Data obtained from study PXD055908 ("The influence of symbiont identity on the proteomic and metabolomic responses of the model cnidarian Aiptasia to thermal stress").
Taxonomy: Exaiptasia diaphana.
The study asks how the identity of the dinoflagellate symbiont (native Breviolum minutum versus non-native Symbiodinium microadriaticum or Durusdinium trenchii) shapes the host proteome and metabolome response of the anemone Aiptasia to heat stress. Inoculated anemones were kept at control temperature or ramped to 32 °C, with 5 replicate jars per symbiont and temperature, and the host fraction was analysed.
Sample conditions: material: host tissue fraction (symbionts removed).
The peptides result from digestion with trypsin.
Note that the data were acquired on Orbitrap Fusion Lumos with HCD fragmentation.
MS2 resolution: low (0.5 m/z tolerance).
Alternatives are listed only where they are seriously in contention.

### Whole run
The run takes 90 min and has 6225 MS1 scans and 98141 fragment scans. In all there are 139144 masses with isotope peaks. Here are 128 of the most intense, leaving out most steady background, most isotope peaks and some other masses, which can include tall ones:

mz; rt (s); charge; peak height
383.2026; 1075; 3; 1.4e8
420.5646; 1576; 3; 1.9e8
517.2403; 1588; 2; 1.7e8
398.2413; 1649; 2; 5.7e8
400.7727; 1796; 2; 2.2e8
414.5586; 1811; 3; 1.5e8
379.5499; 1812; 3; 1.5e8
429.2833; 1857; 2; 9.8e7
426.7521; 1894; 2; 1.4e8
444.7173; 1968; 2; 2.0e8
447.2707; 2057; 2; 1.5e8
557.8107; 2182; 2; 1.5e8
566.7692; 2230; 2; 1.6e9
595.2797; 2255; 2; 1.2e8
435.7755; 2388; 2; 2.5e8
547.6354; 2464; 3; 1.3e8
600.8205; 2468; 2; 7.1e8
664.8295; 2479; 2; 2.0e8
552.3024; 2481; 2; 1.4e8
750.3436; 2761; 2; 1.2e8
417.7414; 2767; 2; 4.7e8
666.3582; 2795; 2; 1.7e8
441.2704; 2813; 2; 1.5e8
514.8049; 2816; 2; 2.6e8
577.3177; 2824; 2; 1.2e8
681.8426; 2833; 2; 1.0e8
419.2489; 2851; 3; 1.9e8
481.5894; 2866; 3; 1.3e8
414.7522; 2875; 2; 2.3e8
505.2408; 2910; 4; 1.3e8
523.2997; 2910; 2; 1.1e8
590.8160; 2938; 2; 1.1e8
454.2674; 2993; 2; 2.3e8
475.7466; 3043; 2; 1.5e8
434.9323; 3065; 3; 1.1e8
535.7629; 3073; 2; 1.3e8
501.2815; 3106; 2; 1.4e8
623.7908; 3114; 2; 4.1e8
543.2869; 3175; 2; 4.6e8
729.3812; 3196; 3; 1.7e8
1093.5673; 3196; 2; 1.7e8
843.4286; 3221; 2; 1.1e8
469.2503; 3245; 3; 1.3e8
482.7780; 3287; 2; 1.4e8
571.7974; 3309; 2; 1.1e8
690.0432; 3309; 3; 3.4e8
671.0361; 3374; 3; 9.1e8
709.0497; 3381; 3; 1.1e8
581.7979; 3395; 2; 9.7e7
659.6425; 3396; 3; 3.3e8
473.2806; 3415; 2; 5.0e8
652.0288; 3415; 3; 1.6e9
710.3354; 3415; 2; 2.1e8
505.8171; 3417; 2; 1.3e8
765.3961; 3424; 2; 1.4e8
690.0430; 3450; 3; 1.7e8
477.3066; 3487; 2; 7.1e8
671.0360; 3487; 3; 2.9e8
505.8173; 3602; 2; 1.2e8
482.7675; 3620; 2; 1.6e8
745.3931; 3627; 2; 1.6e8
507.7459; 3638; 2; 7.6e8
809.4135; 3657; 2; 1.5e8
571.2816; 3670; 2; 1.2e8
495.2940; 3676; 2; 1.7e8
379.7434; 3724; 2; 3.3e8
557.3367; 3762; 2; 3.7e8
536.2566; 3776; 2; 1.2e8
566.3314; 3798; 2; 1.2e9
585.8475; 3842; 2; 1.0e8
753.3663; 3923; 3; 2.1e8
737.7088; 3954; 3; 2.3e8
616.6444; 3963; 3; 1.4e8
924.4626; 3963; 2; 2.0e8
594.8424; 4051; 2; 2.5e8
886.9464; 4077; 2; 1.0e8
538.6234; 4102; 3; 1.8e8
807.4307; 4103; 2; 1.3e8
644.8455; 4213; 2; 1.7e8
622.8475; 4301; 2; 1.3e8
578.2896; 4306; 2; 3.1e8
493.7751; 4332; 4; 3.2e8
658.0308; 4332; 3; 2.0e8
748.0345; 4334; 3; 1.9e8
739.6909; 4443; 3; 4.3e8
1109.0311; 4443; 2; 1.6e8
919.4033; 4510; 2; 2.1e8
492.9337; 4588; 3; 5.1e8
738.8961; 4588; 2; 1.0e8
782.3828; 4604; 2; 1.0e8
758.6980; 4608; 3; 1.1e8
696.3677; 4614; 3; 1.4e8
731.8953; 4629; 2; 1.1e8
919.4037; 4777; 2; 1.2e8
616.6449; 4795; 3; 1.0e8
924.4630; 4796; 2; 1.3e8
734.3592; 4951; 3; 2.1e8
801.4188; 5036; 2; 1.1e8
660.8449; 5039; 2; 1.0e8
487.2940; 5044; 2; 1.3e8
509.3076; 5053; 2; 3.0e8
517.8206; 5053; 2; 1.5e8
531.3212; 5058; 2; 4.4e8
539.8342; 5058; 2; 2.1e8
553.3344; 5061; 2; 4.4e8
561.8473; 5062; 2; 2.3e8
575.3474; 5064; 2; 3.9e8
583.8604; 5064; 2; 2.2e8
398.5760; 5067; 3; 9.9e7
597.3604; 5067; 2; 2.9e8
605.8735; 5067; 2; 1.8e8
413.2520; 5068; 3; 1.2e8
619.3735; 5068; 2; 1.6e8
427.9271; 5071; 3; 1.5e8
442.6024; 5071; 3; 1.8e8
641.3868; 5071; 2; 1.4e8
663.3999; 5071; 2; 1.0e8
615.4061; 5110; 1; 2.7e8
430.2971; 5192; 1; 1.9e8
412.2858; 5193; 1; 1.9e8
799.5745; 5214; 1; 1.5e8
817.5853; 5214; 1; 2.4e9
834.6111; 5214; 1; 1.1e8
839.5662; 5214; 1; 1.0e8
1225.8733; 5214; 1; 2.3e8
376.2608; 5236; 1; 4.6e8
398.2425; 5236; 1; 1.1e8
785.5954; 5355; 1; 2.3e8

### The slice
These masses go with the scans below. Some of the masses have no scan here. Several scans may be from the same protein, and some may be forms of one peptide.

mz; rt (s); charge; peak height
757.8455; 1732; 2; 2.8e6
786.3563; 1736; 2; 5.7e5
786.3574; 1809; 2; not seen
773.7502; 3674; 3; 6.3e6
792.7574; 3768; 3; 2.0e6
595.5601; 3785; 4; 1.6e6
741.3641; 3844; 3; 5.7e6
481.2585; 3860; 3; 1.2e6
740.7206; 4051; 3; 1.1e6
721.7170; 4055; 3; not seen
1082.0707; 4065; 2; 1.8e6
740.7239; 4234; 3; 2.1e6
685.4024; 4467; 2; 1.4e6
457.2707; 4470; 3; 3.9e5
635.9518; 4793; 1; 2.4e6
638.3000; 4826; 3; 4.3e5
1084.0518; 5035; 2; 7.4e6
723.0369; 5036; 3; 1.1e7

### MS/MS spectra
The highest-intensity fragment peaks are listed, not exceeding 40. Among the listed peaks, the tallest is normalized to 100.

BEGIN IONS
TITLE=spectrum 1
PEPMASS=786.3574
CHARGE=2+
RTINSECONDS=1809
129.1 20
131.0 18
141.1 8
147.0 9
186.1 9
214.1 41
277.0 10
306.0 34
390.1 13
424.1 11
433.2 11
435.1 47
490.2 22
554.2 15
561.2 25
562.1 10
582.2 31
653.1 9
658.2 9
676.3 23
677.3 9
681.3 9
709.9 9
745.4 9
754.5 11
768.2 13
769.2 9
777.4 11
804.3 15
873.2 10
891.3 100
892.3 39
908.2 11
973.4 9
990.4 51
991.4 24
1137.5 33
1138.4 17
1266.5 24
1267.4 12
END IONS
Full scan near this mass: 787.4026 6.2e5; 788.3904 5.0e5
What it could be:
  [Carbamidomethyl]-TM[Oxidation]EFVSQDAGGQTK (0.85)
From: Uncharacterized protein (A0A913WT82)
Explained peaks:
y_1-H2O+	129.1
a_1+	131.0
y_1+	147.0
b_2+	306.0
y_4+	433.2
b_3+	435.1
y_5+	490.2
a_4+	554.2
y_6+	561.2
y_6+ isotope	562.1
b_4+	582.2
y_7-H2O+	658.2
y_7+	676.3
y_7+ isotope	677.3
b_5+	681.3
b_6+	768.2
prec-H2O++	777.4
y_8+	804.3
y_9-H2O+	873.2
y_9+	891.3
y_9+ isotope	892.3
y_10-NH3+	973.4
y_10+	990.4
y_10+ isotope	991.4
y_11+	1137.5
y_11+ isotope	1138.4
y_12+	1266.5
y_12+ isotope	1267.4

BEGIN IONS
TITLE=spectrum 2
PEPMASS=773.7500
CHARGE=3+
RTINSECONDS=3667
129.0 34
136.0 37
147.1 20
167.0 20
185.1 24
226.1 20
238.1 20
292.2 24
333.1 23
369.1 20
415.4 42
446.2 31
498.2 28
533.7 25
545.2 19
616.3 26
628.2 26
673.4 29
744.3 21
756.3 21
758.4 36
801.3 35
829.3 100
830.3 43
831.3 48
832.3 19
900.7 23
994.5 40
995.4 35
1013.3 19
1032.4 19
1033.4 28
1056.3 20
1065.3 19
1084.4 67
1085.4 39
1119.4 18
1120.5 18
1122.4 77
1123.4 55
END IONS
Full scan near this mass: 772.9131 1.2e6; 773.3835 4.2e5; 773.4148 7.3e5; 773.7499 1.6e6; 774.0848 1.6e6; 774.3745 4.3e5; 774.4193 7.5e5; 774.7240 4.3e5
What it could be:
  RIVSTSNAPSAIGAYSQAVIADK (0.99)
From: Uncharacterized protein (A0A913WT82)
Explained peaks:
a_1+ or y_1-H2O+	129.0
Y immonium	136.0
y_1+	147.1
y_3++	167.0
b_3++	185.1
y_3+	333.1
b_3+	369.1
b_8++	415.4
y_4+	446.2
b_10-H2O++ or y_9++	498.2
b_11-H2O++ or y_10++	533.7
y_5+	545.2
y_6+	616.3
b_13++	628.2
y_7+	744.3
b_7+	758.4
b_8+	829.3
b_8+ isotope	830.3
y_8+	831.3
y_8+ isotope	832.3
y_9+	994.5
b_10+	1013.3
y_10+	1065.3
b_11+	1084.4
b_11+ isotope	1085.4
y_11+	1122.4
y_11+ isotope	1123.4

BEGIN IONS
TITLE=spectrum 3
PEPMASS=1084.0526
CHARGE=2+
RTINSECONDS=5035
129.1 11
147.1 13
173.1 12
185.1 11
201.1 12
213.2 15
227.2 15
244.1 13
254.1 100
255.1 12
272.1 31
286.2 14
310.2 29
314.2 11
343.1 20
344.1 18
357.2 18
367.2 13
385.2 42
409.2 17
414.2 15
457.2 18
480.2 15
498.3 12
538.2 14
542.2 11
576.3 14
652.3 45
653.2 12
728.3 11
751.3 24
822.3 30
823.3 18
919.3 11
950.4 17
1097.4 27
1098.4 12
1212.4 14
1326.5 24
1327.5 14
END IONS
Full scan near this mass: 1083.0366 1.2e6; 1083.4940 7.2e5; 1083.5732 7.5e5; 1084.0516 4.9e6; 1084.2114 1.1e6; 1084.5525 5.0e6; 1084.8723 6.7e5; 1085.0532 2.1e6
What it could be:
  ATVLLDDINDFQAVNEVYK (0.99)
From: Uncharacterized protein (A0A913WT82)
Explained peaks:
y_1+	147.1
b_2+	173.1
a_3+	244.1
b_3-H2O+	254.1
b_3+	272.1
y_2+	310.2
a_4+	357.2
b_4-H2O+	367.2
b_4+	385.2
y_3+	409.2
b_5-H2O+	480.2
b_5+	498.3
y_4+	538.2
y_5+	652.3
y_5+ isotope	653.2
b_7+	728.3
y_6+	751.3
y_7+	822.3
y_8+	950.4
y_9+	1097.4
y_9+ isotope	1098.4
y_10+	1212.4
y_11+	1326.5
y_11+ isotope	1327.5

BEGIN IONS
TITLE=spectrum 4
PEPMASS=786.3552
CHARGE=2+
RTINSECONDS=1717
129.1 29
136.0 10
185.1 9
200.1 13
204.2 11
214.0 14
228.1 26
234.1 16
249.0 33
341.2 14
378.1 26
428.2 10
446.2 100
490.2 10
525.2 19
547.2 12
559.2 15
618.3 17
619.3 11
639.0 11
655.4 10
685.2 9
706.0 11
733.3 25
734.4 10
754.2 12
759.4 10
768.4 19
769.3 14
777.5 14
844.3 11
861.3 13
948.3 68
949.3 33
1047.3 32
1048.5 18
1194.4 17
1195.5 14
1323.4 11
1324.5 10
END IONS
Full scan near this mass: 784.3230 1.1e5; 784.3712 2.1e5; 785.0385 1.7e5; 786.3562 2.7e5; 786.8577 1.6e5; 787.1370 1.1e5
What it could be: none found

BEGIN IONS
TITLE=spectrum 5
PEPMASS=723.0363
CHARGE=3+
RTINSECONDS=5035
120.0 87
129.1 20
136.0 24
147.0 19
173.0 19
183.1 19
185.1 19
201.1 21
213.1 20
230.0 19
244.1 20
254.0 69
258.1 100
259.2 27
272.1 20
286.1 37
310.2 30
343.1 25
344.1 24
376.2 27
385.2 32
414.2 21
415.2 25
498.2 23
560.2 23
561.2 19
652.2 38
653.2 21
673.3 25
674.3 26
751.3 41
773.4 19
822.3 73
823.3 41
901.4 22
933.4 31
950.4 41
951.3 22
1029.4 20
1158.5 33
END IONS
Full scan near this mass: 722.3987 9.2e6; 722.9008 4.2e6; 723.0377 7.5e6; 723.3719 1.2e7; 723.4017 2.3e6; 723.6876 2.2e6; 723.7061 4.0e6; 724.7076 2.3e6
The same neutral mass as scan 3, at another charge and at about the same time. Recurring here: scan 3's b_4+, b_5+, y_1+, y_2+, y_5+, y_6+, y_7+ and y_8+.
What it could be:
  ATVLLDDINDFQAVNEVYK (0.99)
From: Uncharacterized protein (A0A913WT82)
Explained peaks:
F immonium	120.0
y_1-H2O+	129.1
Y immonium	136.0
y_1+	147.0
b_2+	173.0
a_3+	244.1
b_3-H2O+	254.0
b_3+	272.1
y_2+	310.2
y_6++	376.2
b_4+	385.2
b_5+	498.2
y_5+	652.2
y_5+ isotope	653.2
b_12++	673.3
y_6+	751.3
y_7+	822.3
y_7+ isotope	823.3
y_8-NH3+	933.4
y_8+	950.4
y_8+ isotope	951.3

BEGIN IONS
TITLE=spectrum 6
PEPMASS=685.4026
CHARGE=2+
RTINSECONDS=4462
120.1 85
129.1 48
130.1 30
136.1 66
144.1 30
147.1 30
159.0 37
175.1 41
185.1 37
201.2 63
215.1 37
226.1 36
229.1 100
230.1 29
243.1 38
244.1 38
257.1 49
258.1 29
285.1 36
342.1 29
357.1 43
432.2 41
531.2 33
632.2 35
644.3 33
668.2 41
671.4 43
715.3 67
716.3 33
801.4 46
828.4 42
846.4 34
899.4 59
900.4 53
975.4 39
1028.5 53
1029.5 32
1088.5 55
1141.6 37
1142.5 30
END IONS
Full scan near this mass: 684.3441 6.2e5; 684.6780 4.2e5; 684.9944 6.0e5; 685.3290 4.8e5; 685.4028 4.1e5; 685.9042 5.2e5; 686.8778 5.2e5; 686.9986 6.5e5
What it could be:
  VEIEAIAIVGEVK (0.99)
From: Uncharacterized protein (A0A913WT82)
Explained peaks:
y_1+	147.1
b_2+	229.1
b_3+	342.1
y_4+	432.2
y_5+	531.2
y_6+	644.3
y_7+	715.3
y_7+ isotope	716.3
y_8+	828.4
y_9+	899.4
y_10+	1028.5
y_10+ isotope	1029.5
y_11+	1141.6
y_11+ isotope	1142.5

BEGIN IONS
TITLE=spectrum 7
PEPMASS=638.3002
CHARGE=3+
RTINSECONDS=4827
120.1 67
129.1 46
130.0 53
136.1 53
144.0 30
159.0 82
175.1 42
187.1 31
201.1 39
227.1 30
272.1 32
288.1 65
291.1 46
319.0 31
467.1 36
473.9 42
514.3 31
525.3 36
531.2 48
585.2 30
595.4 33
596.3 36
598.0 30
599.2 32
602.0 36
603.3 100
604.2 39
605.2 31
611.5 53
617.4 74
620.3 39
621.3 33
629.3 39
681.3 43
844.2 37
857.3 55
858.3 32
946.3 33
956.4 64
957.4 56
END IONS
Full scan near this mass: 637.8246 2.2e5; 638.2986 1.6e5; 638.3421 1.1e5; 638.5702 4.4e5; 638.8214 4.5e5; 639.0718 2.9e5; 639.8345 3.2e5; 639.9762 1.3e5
What it could be: not identified

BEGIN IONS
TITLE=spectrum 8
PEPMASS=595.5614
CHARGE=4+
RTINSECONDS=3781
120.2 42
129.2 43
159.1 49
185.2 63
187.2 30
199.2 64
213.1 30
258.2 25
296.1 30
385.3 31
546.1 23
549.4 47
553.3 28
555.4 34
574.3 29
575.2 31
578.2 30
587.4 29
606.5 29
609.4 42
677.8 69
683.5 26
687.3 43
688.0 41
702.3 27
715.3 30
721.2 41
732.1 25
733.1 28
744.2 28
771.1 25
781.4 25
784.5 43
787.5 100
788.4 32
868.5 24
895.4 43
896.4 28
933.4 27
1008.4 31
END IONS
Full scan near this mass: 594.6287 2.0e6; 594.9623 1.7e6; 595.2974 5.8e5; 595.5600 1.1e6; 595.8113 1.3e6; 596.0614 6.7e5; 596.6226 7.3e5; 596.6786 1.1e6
What it could be: none found

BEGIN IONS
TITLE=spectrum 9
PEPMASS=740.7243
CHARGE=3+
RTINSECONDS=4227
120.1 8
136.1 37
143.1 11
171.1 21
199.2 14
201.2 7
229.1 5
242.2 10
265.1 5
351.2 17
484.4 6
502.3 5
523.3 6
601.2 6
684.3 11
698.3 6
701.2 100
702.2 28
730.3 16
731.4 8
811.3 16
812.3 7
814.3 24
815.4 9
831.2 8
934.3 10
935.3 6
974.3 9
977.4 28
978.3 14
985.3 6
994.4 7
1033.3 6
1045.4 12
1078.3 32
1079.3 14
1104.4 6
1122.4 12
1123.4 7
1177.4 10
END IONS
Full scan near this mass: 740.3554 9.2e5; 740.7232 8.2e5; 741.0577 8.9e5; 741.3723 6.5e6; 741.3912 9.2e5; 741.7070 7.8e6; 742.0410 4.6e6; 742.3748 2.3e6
What it could be:
  [Carbamidomethyl]-IVSTSNAPSAIGAYSQAVIADK (0.40)
From: Uncharacterized protein (A0A913WT82), if the peptide is right
Explained peaks:
Y immonium	136.1
a_1+	143.1
b_1+	171.1
a_2+	242.2
b_7+	730.3
b_7+ isotope	731.4
y_8-NH3+	814.3
y_8-NH3+ isotope	815.4
y_8+	831.2
y_9-NH3+	977.4
y_9-NH3+ isotope	978.3
b_10+	985.3
y_9+	994.4
y_11-H2O+	1104.4
y_11+	1122.4
y_11+ isotope	1123.4

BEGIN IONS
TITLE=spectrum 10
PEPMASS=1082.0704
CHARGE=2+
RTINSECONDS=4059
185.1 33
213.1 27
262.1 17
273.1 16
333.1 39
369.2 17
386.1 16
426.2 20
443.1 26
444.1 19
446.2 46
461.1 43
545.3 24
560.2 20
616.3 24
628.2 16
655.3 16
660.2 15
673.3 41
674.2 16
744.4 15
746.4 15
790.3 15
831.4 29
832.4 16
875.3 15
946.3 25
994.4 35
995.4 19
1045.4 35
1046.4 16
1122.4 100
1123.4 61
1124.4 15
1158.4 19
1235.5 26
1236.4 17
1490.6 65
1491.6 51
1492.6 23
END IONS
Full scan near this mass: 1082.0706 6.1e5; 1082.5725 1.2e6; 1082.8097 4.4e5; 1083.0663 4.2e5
Relative to scan 2, the neutral mass is about 156.10 Da lighter. Recurring here: scan 2's y_3+, y_4+, y_5+, y_6+, y_7+, y_8+, y_9+ and y_11+. Shifted by that mass: scan 2's b_3+ to 213.1 (b_2+ here), b_8+ to 673.3 (b_7+ here).
What it could be:
  IVSTSNAPSAIGAYSQAVIADK (0.99)
From: Uncharacterized protein (A0A913WT82)
Explained peaks:
a_2+	185.1
b_2+	213.1
y_2+	262.1
y_3+	333.1
y_4+	446.2
y_5+	545.3
y_6+	616.3
b_7-H2O+	655.3
b_7+	673.3
b_7+ isotope	674.2
y_7+	744.4
y_15++	746.4
y_8+	831.4
y_8+ isotope	832.4
y_9+	994.4
y_9+ isotope	995.4
y_11+	1122.4
y_11+ isotope	1123.4
y_12+	1235.5
y_12+ isotope	1236.4
y_15+	1490.6
y_15+ isotope	1491.6

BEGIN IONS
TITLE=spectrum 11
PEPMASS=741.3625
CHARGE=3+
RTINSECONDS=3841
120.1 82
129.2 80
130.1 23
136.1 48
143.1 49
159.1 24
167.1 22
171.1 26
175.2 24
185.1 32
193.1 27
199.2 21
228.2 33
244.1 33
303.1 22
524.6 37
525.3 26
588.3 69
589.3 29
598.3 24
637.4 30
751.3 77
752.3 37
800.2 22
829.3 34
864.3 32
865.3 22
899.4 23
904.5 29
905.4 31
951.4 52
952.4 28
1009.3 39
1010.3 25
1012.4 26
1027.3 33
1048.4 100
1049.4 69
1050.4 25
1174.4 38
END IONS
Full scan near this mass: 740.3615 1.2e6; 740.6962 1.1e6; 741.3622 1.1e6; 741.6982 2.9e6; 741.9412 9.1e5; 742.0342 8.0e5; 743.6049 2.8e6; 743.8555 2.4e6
What it could be:
  GIQDGDKDPTFPSLYGVEQR (0.99)
From: ADP-ribosylhydrolase ARH1 (A0A913XA46)
Explained peaks:
F immonium	120.1
Y immonium	136.1
a_2+	143.1
b_2+	171.1
y_1+	175.2
y_2+	303.1
y_9++	524.6
y_5+	588.3
y_5+ isotope	589.3
y_10++	598.3
y_6+	751.3
y_6+ isotope	752.3
b_8+	829.3
y_7+	864.3
y_7+ isotope	865.3
y_16++	905.4
y_8+	951.4
y_8+ isotope	952.4
b_10-H2O+	1009.3
b_10-H2O+ isotope	1010.3
b_10+	1027.3
y_9+	1048.4
y_9+ isotope	1049.4
b_11+	1174.4

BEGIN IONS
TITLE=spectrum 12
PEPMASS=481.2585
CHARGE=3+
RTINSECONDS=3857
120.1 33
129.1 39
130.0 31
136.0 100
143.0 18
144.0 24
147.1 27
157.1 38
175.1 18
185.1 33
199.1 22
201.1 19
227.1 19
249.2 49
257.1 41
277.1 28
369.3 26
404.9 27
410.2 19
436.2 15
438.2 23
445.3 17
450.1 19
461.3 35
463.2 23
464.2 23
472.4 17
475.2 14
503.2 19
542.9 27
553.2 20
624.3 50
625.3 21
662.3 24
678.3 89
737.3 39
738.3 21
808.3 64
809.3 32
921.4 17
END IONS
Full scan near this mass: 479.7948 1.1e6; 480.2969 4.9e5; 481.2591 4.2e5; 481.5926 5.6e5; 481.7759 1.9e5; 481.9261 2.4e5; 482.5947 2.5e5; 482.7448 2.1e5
What it could be:
  EDLYLALADKYK (0.99)
From: ADP-ribosylhydrolase ARH1 (A0A913XA46)
Explained peaks:
y_1-H2O+	129.1
Y immonium	136.0
y_1+	147.1
b_2-H2O+	227.1
y_4++	277.1
y_6++	369.3
y_7++	404.9
b_7++	410.2
b_8-H2O++	436.2
y_3+	438.2
b_8++	445.3
y_8++	461.3
prec-H2O+++	475.2
b_4-H2O+ or b_9++	503.2
y_9++	542.9
y_4+	553.2
y_5+	624.3
y_5+ isotope	625.3
y_6+	737.3
y_6+ isotope	738.3
y_7+	808.3
y_7+ isotope	809.3
y_8+	921.4

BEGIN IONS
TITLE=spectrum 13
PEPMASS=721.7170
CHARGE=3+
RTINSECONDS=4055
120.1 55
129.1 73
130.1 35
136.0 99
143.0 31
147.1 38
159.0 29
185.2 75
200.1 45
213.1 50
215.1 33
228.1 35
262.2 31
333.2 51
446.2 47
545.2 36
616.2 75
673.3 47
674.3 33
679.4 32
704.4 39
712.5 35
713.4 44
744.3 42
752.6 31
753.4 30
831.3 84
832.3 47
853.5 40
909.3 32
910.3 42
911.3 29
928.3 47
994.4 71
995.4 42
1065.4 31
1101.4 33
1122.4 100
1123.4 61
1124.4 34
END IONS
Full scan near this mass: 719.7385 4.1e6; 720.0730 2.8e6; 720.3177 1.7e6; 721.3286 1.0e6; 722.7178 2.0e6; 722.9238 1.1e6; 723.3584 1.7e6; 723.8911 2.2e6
The same neutral mass as scan 10, at another charge and at about the same time. Recurring here: scan 10's y_3+, y_4+, y_5+, y_6+, y_7+, y_8+, y_9+ and y_11+.
What it could be:
  IVSTSNAPSAIGAYSQAVIADK (0.99)
From: Uncharacterized protein (A0A913WT82)
Explained peaks:
Y immonium	136.0
y_1+	147.1
b_2+	213.1
y_2+	262.2
y_3+	333.2
y_4+	446.2
y_5+	545.2
y_6+	616.2
b_7+	673.3
y_7+	744.3
y_8+	831.3
y_8+ isotope	832.3
b_10-H2O+	910.3
b_10-H2O+ isotope	911.3
b_10+	928.3
y_9+	994.4
y_9+ isotope	995.4
y_10+	1065.4
y_11+	1122.4
y_11+ isotope	1123.4

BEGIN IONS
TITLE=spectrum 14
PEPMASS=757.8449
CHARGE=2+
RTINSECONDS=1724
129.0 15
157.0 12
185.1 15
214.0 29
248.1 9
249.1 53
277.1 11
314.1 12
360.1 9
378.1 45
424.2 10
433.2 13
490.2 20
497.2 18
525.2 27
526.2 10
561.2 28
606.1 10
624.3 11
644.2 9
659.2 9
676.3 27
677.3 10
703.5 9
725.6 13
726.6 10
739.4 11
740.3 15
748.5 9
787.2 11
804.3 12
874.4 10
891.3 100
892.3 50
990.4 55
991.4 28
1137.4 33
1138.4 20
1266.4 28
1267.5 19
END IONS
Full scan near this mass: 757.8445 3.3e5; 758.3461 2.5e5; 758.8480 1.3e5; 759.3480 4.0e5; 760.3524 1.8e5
Relative to scan 1, this peptide measures about 57.02 Da lighter. Recurring here: that scan's y_5+, y_6+, y_7+, y_8+, y_9+, y_10+, y_11+ and y_12+. Moved by the same mass: that scan's b_2+ to 249.1, b_3+ to 378.1, b_4+ to 525.2, b_5+ to 624.3.
What it could be:
  TM[Oxidation]EFVSQDAGGQTK (0.99)
From: Uncharacterized protein (A0A913WT82)
Explained peaks:
y_1-H2O+	129.0
y_2+	248.1
b_2+	249.1
b_3-H2O+	360.1
b_3+	378.1
y_4+	433.2
y_5+	490.2
a_4+	497.2
b_4+	525.2
b_4+ isotope	526.2
y_6+	561.2
b_5+	624.3
y_7-NH3+	659.2
y_7+	676.3
y_7+ isotope	677.3
y_8+	804.3
y_9-NH3+	874.4
y_9+	891.3
y_9+ isotope	892.3
y_10+	990.4
y_10+ isotope	991.4
y_11+	1137.4
y_11+ isotope	1138.4
y_12+	1266.4

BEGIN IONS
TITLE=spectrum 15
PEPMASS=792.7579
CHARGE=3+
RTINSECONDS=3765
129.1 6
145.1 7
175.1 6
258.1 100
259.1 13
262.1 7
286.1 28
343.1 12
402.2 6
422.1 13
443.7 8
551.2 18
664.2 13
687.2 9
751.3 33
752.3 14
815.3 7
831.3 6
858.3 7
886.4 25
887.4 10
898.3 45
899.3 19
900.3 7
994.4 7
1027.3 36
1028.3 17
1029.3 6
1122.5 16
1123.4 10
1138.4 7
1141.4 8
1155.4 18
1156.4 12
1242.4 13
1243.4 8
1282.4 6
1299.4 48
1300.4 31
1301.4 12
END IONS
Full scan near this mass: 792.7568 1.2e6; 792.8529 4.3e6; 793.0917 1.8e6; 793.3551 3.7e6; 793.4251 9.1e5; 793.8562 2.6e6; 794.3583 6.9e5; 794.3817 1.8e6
What it could be:
  [Carbamidomethyl]-RIVSTSNAPSAIGAYSQAVIADK (0.35)
From: Uncharacterized protein (A0A913WT82), if the peptide is right
Explained peaks:
y_1-H2O+	129.1
y_2+	262.1
b_8++	443.7
b_7+	815.3
y_8+	831.3
a_8+	858.3
b_8+	886.4
b_8+ isotope	887.4
y_9+	994.4
y_11+	1122.5
y_11+ isotope	1123.4
b_11+	1141.4

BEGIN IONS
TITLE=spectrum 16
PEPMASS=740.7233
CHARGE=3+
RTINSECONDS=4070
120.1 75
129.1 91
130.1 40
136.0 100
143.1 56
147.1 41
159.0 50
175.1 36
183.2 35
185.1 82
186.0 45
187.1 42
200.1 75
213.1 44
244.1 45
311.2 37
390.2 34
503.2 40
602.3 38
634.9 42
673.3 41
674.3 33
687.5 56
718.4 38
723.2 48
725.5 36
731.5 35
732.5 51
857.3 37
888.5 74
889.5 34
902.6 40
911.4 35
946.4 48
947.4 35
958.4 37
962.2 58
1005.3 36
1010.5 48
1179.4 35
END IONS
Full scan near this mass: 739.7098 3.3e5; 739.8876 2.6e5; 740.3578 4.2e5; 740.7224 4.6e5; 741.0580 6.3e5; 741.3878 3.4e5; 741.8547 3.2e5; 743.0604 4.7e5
What it could be:
  IVSTSNAPSAIGAYSQAVIAD[Carbamidomethyl]K (0.40)
From: Uncharacterized protein (A0A913WT82), if the peptide is right
Explained peaks:
y_1-H2O+	129.1
Y immonium	136.0
y_1+	147.1
a_2+	185.1
b_2+	213.1
y_3+	390.2
y_4+	503.2
y_5+ or b_6+	602.3
y_6+ or b_7+	673.3
y_8+	888.5
y_8+ isotope	889.5

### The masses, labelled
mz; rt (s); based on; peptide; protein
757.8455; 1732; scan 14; TM[Oxidation]EFVSQDAGGQTK; Uncharacterized protein (A0A913WT82)
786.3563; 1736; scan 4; unknown; -
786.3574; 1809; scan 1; [Carbamidomethyl]-TM[Oxidation]EFVSQDAGGQTK; Uncharacterized protein (A0A913WT82)
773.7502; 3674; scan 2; RIVSTSNAPSAIGAYSQAVIADK; Uncharacterized protein (A0A913WT82)
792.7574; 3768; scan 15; [Carbamidomethyl]-RIVSTSNAPSAIGAYSQAVIADK (only a guess); Uncharacterized protein (A0A913WT82), if the peptide is right
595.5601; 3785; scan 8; unknown; -
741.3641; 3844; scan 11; GIQDGDKDPTFPSLYGVEQR; ADP-ribosylhydrolase ARH1 (A0A913XA46)
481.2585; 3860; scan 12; EDLYLALADKYK; ADP-ribosylhydrolase ARH1 (A0A913XA46)
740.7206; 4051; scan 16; IVSTSNAPSAIGAYSQAVIAD[Carbamidomethyl]K (only a guess); Uncharacterized protein (A0A913WT82), if the peptide is right
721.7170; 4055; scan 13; IVSTSNAPSAIGAYSQAVIADK; Uncharacterized protein (A0A913WT82)
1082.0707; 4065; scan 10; IVSTSNAPSAIGAYSQAVIADK; Uncharacterized protein (A0A913WT82)
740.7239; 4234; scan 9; [Carbamidomethyl]-IVSTSNAPSAIGAYSQAVIADK (only a guess); Uncharacterized protein (A0A913WT82), if the peptide is right
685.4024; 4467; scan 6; VEIEAIAIVGEVK; Uncharacterized protein (A0A913WT82)
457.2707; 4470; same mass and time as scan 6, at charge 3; VEIEAIAIVGEVK; Uncharacterized protein (A0A913WT82)
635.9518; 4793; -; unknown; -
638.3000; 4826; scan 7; unknown; -
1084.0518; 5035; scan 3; ATVLLDDINDFQAVNEVYK; Uncharacterized protein (A0A913WT82)
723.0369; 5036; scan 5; ATVLLDDINDFQAVNEVYK; Uncharacterized protein (A0A913WT82)

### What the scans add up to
- Scans 1, 2, 3, 5, 6, 10, 13 and 14: 5 peptides of Uncharacterized protein (A0A913WT82). These scans cover residues 14-36, 50-63, 86-104 and 128-140 of its 142 residues. Scans 9, 15 and 16 may belong here too.
- Scans 11 and 12: 2 peptides of ADP-ribosylhydrolase ARH1 (A0A913XA46). These scans cover residues 78-89 and 236-255 of its 354 residues.